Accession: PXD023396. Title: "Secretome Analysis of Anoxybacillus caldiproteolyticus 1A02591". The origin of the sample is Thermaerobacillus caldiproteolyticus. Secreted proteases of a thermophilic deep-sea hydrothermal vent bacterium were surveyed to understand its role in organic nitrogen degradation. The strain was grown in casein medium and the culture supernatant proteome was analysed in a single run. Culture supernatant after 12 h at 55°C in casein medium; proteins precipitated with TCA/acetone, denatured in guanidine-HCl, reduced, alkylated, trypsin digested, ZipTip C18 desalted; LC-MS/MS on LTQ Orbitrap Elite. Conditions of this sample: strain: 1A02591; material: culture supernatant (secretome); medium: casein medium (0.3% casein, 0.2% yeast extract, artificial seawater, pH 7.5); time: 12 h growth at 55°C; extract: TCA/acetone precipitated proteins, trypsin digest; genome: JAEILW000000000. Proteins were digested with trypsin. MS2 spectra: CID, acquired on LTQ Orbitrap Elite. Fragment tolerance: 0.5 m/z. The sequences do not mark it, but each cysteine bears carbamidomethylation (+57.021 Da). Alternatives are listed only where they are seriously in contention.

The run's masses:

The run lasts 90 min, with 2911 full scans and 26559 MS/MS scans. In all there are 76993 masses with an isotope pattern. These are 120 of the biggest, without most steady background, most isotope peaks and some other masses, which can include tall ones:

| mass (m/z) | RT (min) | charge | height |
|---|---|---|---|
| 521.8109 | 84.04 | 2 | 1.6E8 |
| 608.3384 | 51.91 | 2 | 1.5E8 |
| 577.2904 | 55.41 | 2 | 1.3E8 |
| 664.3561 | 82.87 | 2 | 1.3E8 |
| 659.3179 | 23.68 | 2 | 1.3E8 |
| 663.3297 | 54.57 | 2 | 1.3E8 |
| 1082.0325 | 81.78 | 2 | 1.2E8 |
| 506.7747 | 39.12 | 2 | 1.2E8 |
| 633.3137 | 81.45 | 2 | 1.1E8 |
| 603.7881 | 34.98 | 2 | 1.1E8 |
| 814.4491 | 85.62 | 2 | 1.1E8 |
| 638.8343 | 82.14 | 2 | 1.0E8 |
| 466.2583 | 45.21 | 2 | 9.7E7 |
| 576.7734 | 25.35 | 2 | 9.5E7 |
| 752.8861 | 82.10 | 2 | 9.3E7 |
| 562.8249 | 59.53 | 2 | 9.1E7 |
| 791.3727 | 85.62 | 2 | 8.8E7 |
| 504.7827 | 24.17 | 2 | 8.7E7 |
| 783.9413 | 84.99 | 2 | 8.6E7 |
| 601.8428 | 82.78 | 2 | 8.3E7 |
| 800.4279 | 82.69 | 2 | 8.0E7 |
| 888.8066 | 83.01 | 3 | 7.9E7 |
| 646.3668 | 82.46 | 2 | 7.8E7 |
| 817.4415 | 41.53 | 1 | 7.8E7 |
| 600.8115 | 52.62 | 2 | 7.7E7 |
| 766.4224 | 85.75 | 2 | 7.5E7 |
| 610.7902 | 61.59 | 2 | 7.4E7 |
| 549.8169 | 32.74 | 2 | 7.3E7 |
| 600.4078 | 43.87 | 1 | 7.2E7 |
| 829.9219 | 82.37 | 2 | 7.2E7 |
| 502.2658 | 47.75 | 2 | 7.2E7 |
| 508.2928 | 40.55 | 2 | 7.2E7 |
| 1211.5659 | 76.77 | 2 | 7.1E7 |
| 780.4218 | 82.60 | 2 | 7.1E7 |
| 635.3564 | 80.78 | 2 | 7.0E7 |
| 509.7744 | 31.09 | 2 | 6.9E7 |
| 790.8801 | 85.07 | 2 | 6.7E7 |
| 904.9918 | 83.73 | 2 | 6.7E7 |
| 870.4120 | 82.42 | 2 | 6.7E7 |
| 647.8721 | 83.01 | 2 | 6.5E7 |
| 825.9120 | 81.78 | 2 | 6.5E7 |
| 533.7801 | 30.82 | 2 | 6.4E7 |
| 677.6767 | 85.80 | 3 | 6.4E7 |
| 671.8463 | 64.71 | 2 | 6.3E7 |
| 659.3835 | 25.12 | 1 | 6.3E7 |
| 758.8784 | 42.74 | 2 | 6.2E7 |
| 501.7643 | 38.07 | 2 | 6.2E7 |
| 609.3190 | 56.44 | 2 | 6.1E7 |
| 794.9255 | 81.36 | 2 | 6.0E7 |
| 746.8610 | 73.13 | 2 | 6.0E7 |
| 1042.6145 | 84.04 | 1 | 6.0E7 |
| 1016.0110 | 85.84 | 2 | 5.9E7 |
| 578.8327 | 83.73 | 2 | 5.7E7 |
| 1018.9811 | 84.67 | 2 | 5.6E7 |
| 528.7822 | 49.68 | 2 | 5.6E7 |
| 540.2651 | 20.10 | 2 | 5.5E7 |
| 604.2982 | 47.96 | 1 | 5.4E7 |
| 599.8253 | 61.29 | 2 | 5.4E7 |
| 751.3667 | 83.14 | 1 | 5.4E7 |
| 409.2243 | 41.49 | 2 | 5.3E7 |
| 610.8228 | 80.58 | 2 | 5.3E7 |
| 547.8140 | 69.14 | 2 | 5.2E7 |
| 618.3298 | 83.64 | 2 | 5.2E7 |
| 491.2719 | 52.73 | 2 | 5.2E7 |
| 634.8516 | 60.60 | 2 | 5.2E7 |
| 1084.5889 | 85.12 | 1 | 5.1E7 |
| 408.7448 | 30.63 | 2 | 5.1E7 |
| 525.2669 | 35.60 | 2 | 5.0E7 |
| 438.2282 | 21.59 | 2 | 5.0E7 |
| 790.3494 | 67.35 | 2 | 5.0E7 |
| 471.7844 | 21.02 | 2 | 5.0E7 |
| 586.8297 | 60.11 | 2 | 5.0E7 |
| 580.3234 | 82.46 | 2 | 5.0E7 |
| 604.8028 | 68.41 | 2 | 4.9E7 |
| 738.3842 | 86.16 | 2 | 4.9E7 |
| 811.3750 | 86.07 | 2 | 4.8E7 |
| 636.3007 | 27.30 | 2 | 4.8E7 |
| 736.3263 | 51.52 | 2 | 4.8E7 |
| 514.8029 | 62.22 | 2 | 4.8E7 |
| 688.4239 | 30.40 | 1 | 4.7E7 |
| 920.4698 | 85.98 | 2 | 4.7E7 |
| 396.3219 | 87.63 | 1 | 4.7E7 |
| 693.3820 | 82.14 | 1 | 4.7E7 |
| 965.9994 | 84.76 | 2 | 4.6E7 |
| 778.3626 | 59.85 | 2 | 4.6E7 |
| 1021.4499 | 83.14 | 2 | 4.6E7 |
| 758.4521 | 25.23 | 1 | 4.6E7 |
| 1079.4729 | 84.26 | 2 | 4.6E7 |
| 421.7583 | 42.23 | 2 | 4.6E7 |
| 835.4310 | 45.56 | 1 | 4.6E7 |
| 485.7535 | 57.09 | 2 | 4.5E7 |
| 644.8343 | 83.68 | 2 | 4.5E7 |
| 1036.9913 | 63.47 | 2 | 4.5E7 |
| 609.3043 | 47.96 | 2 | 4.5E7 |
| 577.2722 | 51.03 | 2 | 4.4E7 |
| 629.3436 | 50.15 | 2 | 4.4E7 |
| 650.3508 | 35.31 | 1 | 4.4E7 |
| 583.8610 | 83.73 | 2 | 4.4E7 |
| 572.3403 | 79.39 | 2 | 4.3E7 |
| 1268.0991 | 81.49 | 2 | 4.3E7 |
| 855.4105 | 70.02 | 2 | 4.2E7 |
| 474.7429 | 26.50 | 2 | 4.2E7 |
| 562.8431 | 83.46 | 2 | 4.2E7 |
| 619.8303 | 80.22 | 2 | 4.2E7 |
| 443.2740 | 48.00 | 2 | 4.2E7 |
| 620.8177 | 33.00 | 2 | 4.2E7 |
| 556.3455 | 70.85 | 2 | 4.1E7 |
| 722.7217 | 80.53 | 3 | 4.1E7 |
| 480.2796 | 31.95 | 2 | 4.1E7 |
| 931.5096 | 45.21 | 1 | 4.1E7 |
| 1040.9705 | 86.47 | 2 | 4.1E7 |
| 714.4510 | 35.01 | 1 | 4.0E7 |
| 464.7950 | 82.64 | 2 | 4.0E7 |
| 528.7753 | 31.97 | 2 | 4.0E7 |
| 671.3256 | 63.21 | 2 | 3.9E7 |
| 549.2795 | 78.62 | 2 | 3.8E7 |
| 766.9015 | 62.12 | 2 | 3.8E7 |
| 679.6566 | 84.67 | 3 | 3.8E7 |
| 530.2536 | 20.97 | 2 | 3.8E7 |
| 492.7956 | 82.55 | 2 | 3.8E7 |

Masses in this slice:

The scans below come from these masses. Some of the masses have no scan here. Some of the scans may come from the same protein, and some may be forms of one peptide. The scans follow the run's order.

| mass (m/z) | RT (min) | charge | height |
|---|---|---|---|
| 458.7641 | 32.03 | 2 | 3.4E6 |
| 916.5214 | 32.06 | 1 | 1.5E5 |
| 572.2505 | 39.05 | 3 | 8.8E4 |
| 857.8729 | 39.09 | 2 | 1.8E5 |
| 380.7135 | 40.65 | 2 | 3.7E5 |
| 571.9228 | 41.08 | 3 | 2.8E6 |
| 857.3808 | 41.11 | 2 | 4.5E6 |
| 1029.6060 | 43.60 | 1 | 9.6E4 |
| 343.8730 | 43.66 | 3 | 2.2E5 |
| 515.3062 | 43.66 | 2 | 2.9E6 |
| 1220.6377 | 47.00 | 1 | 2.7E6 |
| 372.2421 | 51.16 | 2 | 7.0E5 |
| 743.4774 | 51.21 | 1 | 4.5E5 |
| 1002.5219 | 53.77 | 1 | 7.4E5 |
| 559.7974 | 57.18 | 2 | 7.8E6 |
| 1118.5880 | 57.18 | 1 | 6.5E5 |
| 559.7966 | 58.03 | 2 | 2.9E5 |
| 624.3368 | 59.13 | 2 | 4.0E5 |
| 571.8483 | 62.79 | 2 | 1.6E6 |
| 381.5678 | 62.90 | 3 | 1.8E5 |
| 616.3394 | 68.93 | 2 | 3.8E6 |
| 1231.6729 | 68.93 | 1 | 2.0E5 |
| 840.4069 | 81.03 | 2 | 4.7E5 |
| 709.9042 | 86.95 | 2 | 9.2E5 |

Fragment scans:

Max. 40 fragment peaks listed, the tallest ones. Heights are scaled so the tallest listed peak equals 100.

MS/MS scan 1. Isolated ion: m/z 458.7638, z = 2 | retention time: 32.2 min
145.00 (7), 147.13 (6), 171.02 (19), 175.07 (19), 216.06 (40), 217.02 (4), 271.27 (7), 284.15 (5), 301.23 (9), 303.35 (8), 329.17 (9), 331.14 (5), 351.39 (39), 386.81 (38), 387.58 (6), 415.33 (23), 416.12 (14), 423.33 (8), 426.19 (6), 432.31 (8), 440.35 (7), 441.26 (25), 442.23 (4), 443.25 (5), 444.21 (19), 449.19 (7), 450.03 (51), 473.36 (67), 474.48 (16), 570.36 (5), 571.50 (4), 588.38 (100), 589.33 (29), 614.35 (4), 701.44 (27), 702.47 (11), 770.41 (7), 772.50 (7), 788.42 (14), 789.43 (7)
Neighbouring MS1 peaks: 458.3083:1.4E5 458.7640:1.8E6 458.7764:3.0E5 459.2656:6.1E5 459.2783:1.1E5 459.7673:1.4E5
Assigned peaks: 175.07 is y1 +R | 303.35 is y2 +K | 473.36 is y4 +GL | 588.38 is y5 +D | 701.44 is y6 +L | 351.39 is y6^2 | 772.50 is y7 +A | 386.81 is y7^2 | 415.33 is y8^2 +G | 145.00 is b2 +SG | 216.06 is b3 +A | 329.17 is b4 +L | 444.21 is b5 +D | 614.35 is b7 +GL | 570.36 is y5-H2O | 426.19 is b5-H2O | 301.23 is a4 | 450.03 is precursor-H2O^2 | 474.48 is y4 isotope | 589.33 is y5 isotope | 702.47 is y6 isotope
Candidate peptides: {"SGALDGLKR": 0.99}
Source protein: 6,7-dimethyl-8-ribityllumazine synthase (ribH, A0A7V9Z3C2, Thermaerobacillus caldiproteolyticus)

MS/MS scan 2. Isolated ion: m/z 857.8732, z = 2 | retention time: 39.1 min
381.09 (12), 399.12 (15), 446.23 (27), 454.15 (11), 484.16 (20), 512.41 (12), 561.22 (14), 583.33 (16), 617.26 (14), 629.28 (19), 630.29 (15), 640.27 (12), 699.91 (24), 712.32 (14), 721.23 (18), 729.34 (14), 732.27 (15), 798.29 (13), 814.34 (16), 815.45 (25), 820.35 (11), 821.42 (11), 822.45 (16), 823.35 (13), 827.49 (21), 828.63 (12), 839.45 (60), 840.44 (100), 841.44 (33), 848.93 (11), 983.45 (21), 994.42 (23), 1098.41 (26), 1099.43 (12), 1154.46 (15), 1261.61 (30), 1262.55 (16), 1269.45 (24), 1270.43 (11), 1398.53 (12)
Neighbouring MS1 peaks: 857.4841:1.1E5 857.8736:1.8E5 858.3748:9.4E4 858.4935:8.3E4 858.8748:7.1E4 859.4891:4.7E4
Assigned peaks: 446.23 is y4 | 561.22 is y5 +N(+0.98) | 721.23 is y6 +C | 820.35 is y7 +V | 983.45 is y8 +Y | 1098.41 is y9 +D | 1261.61 is y10 +Y | 454.15 is b5 | 617.26 is b6 +Y | 732.27 is b7 +D | 994.42 is b9 +YV | 1154.46 is b10 +C | 1269.45 is b11 +N(+0.98) | 699.91 is y11^2 or b12^2 | 1398.53 is b12 or y11 | 848.93 is precursor-H2O^2 | 1099.43 is y9 isotope | 1262.55 is y10 isotope | 1270.43 is b11 isotope
Candidate peptides: {"GATSHYDYVCN(+0.98)EVAK": 0.98}
Source protein: 6,7-dimethyl-8-ribityllumazine synthase (ribH, A0A7V9Z3C2, Thermaerobacillus caldiproteolyticus)

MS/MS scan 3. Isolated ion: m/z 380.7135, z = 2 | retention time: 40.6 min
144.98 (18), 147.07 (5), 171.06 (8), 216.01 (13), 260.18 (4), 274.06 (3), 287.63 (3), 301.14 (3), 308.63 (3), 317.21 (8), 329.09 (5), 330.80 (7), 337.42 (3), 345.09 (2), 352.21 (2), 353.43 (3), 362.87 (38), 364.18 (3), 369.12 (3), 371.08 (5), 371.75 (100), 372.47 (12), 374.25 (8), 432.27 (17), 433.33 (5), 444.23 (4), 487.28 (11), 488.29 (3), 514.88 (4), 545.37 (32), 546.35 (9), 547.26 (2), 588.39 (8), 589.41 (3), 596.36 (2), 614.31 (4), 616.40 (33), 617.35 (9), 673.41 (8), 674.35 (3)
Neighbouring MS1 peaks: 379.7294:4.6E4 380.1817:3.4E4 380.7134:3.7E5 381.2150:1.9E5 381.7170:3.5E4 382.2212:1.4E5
Compared with scan 1, this peptide measures about 156.10 Da lighter. Recurring here: that scan's b2, b3, b4, b5 and b7. Shifted by that mass: scan 1's y2 to 147.07 (y1 here), y4 to 317.21 (y3 here), y5 to 432.27 (y4 here), y6 to 545.37 (y5 here), y7 to 616.40 (y6 here).
Assigned peaks: 147.07 is y1 +K | 260.18 is y2 +L | 317.21 is y3 +G | 432.27 is y4 +D | 545.37 is y5 +L | 616.40 is y6 +A | 673.41 is y7 +G | 144.98 is b2 +SG | 216.01 is b3 +A | 329.09 is b4 +L | 444.23 is b5 +D | 614.31 is b7 +GL | 596.36 is b7-H2O | 301.14 is a4 | 371.75 is precursor-H2O^2 | 372.47 is precursor-NH3^2 | 433.33 is y4 isotope | 546.35 is y5 isotope | 617.35 is y6 isotope | 674.35 is y7 isotope
Candidate peptides: {"SGALDGLK": 0.99}
Source protein: 6,7-dimethyl-8-ribityllumazine synthase (ribH, A0A7V9Z3C2, Thermaerobacillus caldiproteolyticus)

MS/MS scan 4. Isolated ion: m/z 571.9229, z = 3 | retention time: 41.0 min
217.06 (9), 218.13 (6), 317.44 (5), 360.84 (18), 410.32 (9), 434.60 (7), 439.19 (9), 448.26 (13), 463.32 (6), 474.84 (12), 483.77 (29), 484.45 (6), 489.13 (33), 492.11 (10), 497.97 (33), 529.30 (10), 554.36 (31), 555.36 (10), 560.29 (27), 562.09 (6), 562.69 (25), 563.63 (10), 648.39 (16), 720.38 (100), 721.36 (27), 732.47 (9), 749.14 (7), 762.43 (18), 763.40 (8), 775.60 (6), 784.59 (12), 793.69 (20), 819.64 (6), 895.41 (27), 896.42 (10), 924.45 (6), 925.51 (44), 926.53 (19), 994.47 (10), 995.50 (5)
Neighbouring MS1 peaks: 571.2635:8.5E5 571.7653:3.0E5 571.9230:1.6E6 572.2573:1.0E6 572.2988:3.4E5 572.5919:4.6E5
Assigned peaks: 317.44 is y3 +VAK | 560.29 is y5 +NE | 720.38 is y6 +C | 360.84 is y6^2 | 819.64 is y7 +V | 410.32 is y7^2 | 492.11 is y8^2 +Y | 793.69 is y13^2 | 529.30 is y13^3 | 732.47 is b7 | 895.41 is b8 +Y | 448.26 is b8^2 | 994.47 is b9 +V | 497.97 is b9^2 | 749.14 is b13^2 | 439.19 is b8-H2O^2 | 489.13 is b9-H2O^2 | 775.60 is b14-H2O^2 | 784.59 is b14^2 or y13-H2O^2 | 721.36 is y6 isotope | 896.42 is b8 isotope | 995.50 is b9 isotope
Candidate peptides: {"GATSHYDYVCNEVAK": 0.99}
Source protein: 6,7-dimethyl-8-ribityllumazine synthase (ribH, A0A7V9Z3C2, Thermaerobacillus caldiproteolyticus)

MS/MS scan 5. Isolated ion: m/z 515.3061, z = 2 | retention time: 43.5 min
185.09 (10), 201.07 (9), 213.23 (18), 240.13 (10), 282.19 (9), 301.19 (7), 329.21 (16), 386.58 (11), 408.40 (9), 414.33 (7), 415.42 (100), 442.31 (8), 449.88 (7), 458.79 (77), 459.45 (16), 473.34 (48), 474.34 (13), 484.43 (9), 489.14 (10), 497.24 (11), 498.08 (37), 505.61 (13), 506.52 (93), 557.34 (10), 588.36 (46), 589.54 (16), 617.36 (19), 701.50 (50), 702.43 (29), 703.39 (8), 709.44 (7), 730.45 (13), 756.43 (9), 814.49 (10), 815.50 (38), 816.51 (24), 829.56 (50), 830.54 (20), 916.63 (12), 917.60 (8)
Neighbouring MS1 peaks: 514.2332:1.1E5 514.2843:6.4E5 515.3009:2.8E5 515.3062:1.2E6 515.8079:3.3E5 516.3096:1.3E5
Compared with scan 1, the neutral mass is about 113.08 Da heavier. Shared peaks include scan 1's y4, y5, y6 and y8^2. Shifted by that mass: scan 1's b3 to 329.21 (b4 here), b4 to 442.31 (b5 here), b5 to 557.34 (b6 here).
Assigned peaks: 473.34 is y4 | 588.36 is y5 +D | 701.50 is y6 +L | 829.56 is y8 +GA | 415.42 is y8^2 | 916.63 is y9 +S | 458.79 is y9^2 | 201.07 is b2 +LS | 329.21 is b4 +GA | 442.31 is b5 +L | 557.34 is b6 +D | 449.88 is y9-H2O^2 | 240.13 is b3-H2O | 709.44 is b8-H2O | 301.19 is a4 | 414.33 is a5 | 506.52 is precursor-H2O^2 | 474.34 is y4 isotope | 589.54 is y5 isotope | 702.43 is y6 isotope | 830.54 is y8 isotope | 917.60 is y9 isotope
Candidate peptides: {"LSGALDGLKR": 0.99}
Source protein: 6,7-dimethyl-8-ribityllumazine synthase (ribH, A0A7V9Z3C2, Thermaerobacillus caldiproteolyticus)

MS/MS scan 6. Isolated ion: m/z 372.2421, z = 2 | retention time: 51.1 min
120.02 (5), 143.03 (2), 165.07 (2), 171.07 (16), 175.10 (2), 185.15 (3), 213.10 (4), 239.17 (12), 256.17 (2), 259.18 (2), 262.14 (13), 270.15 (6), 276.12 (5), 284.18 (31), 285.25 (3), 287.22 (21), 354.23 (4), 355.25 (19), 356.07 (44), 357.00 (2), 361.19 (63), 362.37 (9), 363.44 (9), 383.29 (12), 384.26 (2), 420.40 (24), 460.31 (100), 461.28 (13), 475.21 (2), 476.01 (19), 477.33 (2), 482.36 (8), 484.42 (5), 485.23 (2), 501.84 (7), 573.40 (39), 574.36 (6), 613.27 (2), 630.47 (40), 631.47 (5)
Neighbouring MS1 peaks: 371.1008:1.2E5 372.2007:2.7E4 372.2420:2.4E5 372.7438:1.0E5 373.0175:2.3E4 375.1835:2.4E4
Assigned peaks: 175.10 is y1 +R | 262.14 is y2 +S | 361.19 is y3 +V | 460.31 is y4 +V | 573.40 is y5 +I | 287.22 is y5^2 | 630.47 is y6 +G | 171.07 is b2 +IG | 284.18 is b3 +I | 383.29 is b4 +V | 482.36 is b5 +V | 256.17 is a3 | 355.25 is a4 | 362.37 is y3 isotope | 384.26 is b4 isotope | 461.28 is y4 isotope | 574.36 is y5 isotope | 631.47 is y6 isotope
Candidate peptides: {"IGIVVSR": 0.99}
Source protein: 6,7-dimethyl-8-ribityllumazine synthase (ribH, A0A7V9Z3C2, Thermaerobacillus caldiproteolyticus)

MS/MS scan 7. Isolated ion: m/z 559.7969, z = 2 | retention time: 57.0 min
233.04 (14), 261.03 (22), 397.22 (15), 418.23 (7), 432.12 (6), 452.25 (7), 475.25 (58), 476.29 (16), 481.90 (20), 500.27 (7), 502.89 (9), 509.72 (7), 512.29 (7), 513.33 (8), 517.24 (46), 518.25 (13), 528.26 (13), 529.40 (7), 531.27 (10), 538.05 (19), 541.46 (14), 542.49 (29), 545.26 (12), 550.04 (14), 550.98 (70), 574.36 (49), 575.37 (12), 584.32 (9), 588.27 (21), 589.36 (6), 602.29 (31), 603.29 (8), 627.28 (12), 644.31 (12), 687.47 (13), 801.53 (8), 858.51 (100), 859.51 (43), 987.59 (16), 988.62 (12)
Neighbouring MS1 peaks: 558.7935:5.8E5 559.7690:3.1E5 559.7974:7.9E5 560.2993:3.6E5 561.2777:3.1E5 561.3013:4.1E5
Assigned peaks: 418.23 is y4 | 475.25 is y5 +G | 574.36 is y6 +V | 687.47 is y7 +L | 801.53 is y8 +N | 858.51 is y9 +G | 987.59 is y10 +E | 261.03 is b2 +ME | 432.12 is b4 +GN | 545.26 is b5 +L | 644.31 is b6 +V | 528.26 is b5-NH3 | 627.28 is b6-NH3 | 233.04 is a2 | 550.98 is precursor-H2O^2 | 476.29 is y5 isotope | 575.37 is y6 isotope | 859.51 is y9 isotope | 988.62 is y10 isotope
Candidate peptides: {"MEGNLVGTGLK": 0.99}
Source protein: 6,7-dimethyl-8-ribityllumazine synthase (ribH, A0A7V9Z3C2, Thermaerobacillus caldiproteolyticus)

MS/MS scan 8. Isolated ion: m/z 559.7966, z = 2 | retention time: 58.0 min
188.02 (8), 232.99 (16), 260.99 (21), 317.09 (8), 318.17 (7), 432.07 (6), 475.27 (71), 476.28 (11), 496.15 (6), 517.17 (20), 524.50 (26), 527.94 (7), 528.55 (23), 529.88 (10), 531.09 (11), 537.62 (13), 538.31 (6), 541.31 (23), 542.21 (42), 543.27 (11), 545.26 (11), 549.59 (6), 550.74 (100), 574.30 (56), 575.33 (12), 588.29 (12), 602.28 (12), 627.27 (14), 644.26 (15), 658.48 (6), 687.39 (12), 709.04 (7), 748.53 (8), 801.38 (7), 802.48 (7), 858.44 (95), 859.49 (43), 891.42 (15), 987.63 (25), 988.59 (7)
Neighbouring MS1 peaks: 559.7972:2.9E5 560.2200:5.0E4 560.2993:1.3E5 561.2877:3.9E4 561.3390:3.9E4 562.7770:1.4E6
The same precursor as scan 7. The peaks in common include that scan's b5, b6, y5, y6, y7, y8, y9 and y10.
Assigned peaks: 317.09 is y3 +GLK | 475.27 is y5 +GT | 574.30 is y6 +V | 687.39 is y7 +L | 801.38 is y8 +N | 858.44 is y9 +G | 987.63 is y10 +E | 260.99 is b2 +ME | 432.07 is b4 +GN | 545.26 is b5 +L | 644.26 is b6 +V | 627.27 is b6-NH3 | 232.99 is a2 | 517.17 is a5 | 550.74 is precursor-H2O^2 | 476.28 is y5 isotope | 575.33 is y6 isotope | 859.49 is y9 isotope | 988.59 is y10 isotope
Candidate peptides: {"MEGNLVGTGLK": 0.99}
Source protein: 6,7-dimethyl-8-ribityllumazine synthase (ribH, A0A7V9Z3C2, Thermaerobacillus caldiproteolyticus)

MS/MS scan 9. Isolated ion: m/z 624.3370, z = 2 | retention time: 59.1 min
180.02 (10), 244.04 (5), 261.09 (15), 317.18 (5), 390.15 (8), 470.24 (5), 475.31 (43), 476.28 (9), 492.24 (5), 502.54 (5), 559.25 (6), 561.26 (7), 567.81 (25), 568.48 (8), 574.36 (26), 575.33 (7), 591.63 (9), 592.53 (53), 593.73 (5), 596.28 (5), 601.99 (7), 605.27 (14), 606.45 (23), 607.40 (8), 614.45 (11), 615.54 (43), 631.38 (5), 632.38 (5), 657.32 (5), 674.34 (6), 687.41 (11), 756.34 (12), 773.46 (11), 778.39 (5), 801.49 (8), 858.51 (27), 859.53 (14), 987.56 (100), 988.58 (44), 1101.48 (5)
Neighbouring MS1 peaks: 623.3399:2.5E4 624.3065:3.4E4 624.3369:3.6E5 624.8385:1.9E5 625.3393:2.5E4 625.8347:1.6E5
Against scan 7, this peptide measures about 129.08 Da heavier. Recurring here: scan 7's y5, y6, y7, y8, y9 and y10. Moved by the same mass: scan 7's b2 to 390.15 (b3 here), b4 to 561.26 (b5 here), b5 to 674.34 (b6 here), b6 to 773.46 (b7 here).
Assigned peaks: 317.18 is y3 +GLK | 475.31 is y5 +GT | 574.36 is y6 +V | 687.41 is y7 +L | 801.49 is y8 +N | 858.51 is y9 +G | 987.56 is y10 +E | 567.81 is y11^2 +M(+15.99) | 261.09 is b2 +IM(+15.99) | 390.15 is b3 +E | 561.26 is b5 +GN | 674.34 is b6 +L | 773.46 is b7 +V | 1101.48 is b11 | 657.32 is b6-NH3 | 756.34 is b7-NH3 | 615.54 is precursor-H2O^2 | 476.28 is y5 isotope | 575.33 is y6 isotope | 859.53 is y9 isotope
Candidate peptides: {"IM(+15.99)EGNLVGTGLK": 0.99}
Source protein: 6,7-dimethyl-8-ribityllumazine synthase (ribH, A0A7V9Z3C2, Thermaerobacillus caldiproteolyticus)

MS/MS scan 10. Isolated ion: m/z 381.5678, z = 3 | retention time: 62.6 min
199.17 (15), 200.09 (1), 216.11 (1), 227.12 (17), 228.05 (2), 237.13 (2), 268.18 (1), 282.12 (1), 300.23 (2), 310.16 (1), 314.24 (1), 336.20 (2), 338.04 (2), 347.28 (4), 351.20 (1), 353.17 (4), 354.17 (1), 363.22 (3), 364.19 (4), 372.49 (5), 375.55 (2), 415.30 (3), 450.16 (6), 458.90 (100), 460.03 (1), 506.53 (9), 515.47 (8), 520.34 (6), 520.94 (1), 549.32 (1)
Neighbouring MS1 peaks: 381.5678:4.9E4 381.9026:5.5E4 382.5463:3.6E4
Assigned peaks: 415.30 is y8^2 | 458.90 is y9^2 +S | 515.47 is y10^2 +L | 227.12 is b2 +LL | 364.19 is b8^2 | 506.53 is y10-H2O^2 | 353.17 is b4-H2O | 199.17 is a2 | 354.17 is b4-H2O isotope
Candidate peptides: {"LLSGALDGLKR": 0.99}
Source protein: 6,7-dimethyl-8-ribityllumazine synthase (ribH, A0A7V9Z3C2, Thermaerobacillus caldiproteolyticus)

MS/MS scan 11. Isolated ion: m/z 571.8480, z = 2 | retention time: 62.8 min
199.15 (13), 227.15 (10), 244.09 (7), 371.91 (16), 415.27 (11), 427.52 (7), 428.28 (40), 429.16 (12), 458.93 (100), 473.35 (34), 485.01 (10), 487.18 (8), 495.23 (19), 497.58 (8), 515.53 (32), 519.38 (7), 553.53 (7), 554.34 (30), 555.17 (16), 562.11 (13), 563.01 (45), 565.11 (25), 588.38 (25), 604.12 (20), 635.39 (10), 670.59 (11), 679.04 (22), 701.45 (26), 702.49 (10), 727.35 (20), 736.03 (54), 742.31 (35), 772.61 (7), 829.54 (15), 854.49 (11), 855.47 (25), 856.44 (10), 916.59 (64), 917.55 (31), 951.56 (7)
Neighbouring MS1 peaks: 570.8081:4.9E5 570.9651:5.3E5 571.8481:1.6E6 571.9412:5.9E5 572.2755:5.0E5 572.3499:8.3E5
Same neutral mass as scan 10, in a different charge state and at about the same time. Recurring here: scan 10's b2, y8^2, y9^2 and y10^2.
Assigned peaks: 473.35 is y4 | 588.38 is y5 +D | 701.45 is y6 +L | 772.61 is y7 +A | 829.54 is y8 +G | 415.27 is y8^2 | 916.59 is y9 +S | 458.93 is y9^2 | 515.53 is y10^2 +L | 227.15 is b2 +LL | 727.35 is b8 | 485.01 is b10^2 +LK | 951.56 is b10-NH3 | 199.15 is a2 | 563.01 is precursor-H2O^2 | 702.49 is y6 isotope | 917.55 is y9 isotope
Candidate peptides: {"LLSGALDGLKR": 0.99}
Source protein: 6,7-dimethyl-8-ribityllumazine synthase (ribH, A0A7V9Z3C2, Thermaerobacillus caldiproteolyticus)

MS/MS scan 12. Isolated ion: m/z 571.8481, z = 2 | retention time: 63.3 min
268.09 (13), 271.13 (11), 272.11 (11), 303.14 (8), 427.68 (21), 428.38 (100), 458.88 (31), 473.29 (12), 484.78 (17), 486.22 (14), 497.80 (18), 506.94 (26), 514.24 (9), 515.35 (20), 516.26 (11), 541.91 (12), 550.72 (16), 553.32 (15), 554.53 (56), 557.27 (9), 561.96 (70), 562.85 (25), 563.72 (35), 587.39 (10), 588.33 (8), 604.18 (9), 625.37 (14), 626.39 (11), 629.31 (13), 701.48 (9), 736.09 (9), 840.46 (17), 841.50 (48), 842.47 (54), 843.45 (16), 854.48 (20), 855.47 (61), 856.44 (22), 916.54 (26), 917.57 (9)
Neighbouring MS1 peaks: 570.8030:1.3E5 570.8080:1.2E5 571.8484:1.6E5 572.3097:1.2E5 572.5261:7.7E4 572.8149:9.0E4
The same precursor as scan 11. Recurring here: that scan's y4, y6, y9, y9^2 and y10^2.
Assigned peaks: 303.14 is y2 +KR | 473.29 is y4 +GL | 701.48 is y6 +LD | 916.54 is y9 +SGA | 458.88 is y9^2 | 515.35 is y10^2 +L | 840.46 is b9 | 563.72 is precursor-NH3^2 | 917.57 is y9 isotope
Candidate peptides: {"LLSGALDGLKR": 0.99}
Source protein: 6,7-dimethyl-8-ribityllumazine synthase (ribH, A0A7V9Z3C2, Thermaerobacillus caldiproteolyticus)

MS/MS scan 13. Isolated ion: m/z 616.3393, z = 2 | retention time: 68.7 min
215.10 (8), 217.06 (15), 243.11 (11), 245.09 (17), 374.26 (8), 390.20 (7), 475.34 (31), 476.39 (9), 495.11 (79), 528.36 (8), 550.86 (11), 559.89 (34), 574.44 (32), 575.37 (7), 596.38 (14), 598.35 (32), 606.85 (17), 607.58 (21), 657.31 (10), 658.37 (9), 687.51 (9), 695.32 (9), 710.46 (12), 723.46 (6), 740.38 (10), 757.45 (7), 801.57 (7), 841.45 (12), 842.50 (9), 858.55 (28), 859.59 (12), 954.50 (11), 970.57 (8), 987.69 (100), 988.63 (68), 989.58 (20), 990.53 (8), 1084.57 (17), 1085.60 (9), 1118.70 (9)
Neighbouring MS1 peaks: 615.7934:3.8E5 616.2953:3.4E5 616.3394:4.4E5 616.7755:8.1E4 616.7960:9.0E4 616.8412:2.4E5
Relative to scan 9, the neutral mass is about 16.00 Da lighter. Recurring here: scan 9's y5, y6, y7, y8, y9 and y10. Moved by the same mass, divided by the ion's charge: that scan's b2 to 245.09, b3 to 374.26, b6 to 658.37, b7 to 757.45, y11^2 to 559.89.
Assigned peaks: 475.34 is y5 | 574.44 is y6 +V | 687.51 is y7 +L | 801.57 is y8 +N | 858.55 is y9 +G | 987.69 is y10 +E | 1118.70 is y11 +M | 559.89 is y11^2 | 245.09 is b2 +IM | 374.26 is b3 +E | 658.37 is b6 +GNL | 757.45 is b7 +V | 841.45 is y9-NH3 | 970.57 is y10-NH3 | 550.86 is y11-H2O^2 | 528.36 is b5-NH3 | 740.38 is b7-NH3 | 954.50 is b10-H2O | 217.06 is a2 | 607.58 is precursor-H2O^2 | 476.39 is y5 isotope | 575.37 is y6 isotope | 859.59 is y9 isotope | 988.63 is y10 isotope
Candidate peptides: {"IMEGNLVGTGLK": 0.99}
Source protein: 6,7-dimethyl-8-ribityllumazine synthase (ribH, A0A7V9Z3C2, Thermaerobacillus caldiproteolyticus)

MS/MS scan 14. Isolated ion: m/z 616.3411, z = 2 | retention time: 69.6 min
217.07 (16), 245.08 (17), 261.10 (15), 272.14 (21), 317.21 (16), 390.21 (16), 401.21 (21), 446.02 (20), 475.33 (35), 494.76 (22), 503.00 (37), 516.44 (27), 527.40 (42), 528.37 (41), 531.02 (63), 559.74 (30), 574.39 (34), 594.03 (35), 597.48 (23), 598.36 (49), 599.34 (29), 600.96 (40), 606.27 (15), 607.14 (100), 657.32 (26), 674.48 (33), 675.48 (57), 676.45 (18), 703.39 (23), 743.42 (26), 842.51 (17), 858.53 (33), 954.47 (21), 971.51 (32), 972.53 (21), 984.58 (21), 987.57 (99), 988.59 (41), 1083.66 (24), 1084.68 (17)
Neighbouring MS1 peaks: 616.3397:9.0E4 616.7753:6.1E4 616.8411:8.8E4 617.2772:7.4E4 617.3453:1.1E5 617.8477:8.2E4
Same precursor as scan 13. Recurring here: that scan's b2, y5, y6, y9, y10 and y11^2.
Assigned peaks: 317.21 is y3 +GLK | 475.33 is y5 +GT | 574.39 is y6 +V | 858.53 is y9 +GNL | 987.57 is y10 +E | 494.76 is y10^2 | 559.74 is y11^2 +M | 245.08 is b2 +IM | 954.47 is b10-H2O | 217.07 is a2 | 401.21 is y4-NH3 or y8^2 | 607.14 is precursor-H2O^2 | 988.59 is y10 isotope
Candidate peptides: {"IMEGNLVGTGLK": 0.99}
Source protein: 6,7-dimethyl-8-ribityllumazine synthase (ribH, A0A7V9Z3C2, Thermaerobacillus caldiproteolyticus)

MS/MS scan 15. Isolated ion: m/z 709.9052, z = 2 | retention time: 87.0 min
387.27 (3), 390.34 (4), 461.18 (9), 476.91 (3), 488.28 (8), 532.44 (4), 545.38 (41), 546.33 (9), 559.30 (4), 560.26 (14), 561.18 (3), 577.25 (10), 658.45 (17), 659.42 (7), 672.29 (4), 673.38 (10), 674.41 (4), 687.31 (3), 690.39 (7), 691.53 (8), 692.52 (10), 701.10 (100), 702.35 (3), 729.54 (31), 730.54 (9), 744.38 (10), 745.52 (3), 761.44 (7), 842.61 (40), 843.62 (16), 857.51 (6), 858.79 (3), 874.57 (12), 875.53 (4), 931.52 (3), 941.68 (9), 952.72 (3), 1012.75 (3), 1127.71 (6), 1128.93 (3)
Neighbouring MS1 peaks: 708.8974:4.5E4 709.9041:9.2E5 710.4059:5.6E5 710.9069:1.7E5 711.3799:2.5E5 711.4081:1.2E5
Assigned peaks: 387.27 is y3 +VIR | 488.28 is y4 +T | 545.38 is y5 +G | 658.45 is y6 +L | 729.54 is y7 +A | 842.61 is y8 +I | 941.68 is y9 +V | 1012.75 is y10 +A | 1127.71 is y11 +D | 577.25 is b5 | 690.39 is b6 +I | 761.44 is b7 +A | 874.57 is b8 +L | 931.52 is b9 +G | 461.18 is b4-NH3 | 559.30 is b5-H2O | 560.26 is b5-NH3 | 672.29 is b6-H2O | 673.38 is b6-NH3 | 744.38 is b7-NH3 | 857.51 is b8-NH3 | 701.10 is precursor-H2O^2 | 546.33 is y5 isotope | 561.18 is b5-NH3 isotope | 659.42 is y6 isotope | 674.41 is b6-NH3 isotope | 730.54 is y7 isotope | 745.52 is b7-NH3 isotope | 843.62 is y8 isotope | 875.53 is b8 isotope
Candidate peptides: {"QYDAVIALGTVIR": 0.99}
Source protein: 6,7-dimethyl-8-ribityllumazine synthase (ribH, A0A7V9Z3C2, Thermaerobacillus caldiproteolyticus)

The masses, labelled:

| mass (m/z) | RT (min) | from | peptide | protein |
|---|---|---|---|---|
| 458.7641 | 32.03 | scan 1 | SGALDGLKR | ribH |
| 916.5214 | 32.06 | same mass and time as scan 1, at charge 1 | SGALDGLKR | ribH |
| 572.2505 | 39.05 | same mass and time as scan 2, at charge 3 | GATSHYDYVCN(+0.98)EVAK | ribH |
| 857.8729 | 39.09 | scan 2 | GATSHYDYVCN(+0.98)EVAK | ribH |
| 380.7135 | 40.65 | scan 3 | SGALDGLK | ribH |
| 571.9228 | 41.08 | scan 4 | GATSHYDYVCNEVAK | ribH |
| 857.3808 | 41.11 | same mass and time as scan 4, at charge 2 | GATSHYDYVCNEVAK | ribH |
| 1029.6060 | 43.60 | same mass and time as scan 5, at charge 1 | LSGALDGLKR | ribH |
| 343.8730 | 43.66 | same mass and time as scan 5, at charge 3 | LSGALDGLKR | ribH |
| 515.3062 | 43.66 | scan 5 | LSGALDGLKR | ribH |
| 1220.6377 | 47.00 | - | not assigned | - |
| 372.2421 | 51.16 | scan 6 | IGIVVSR | ribH |
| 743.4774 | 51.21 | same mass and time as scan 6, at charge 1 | IGIVVSR | ribH |
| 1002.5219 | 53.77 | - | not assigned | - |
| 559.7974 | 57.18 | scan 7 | MEGNLVGTGLK | ribH |
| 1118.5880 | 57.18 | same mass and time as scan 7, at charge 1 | MEGNLVGTGLK | ribH |
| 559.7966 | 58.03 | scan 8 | MEGNLVGTGLK | ribH |
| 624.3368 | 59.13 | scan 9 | IM(+15.99)EGNLVGTGLK | ribH |
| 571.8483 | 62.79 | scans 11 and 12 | LLSGALDGLKR | ribH |
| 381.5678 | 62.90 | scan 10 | LLSGALDGLKR | ribH |
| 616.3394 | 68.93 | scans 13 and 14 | IMEGNLVGTGLK | ribH |
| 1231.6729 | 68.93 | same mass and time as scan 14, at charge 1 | IMEGNLVGTGLK | ribH |
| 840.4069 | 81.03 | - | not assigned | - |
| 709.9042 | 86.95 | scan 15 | QYDAVIALGTVIR | ribH |

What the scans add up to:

- Scans 1, 2, 3, 4, 5, 6, 7, 8, 9, 10, 11, 12, 13, 14 and 15: 9 peptides of 6,7-dimethyl-8-ribityllumazine synthase (ribH, A0A7V9Z3C2, Thermaerobacillus caldiproteolyticus). These scans cover residues 3-21, 30-40 and 71-98 of its 154 residues.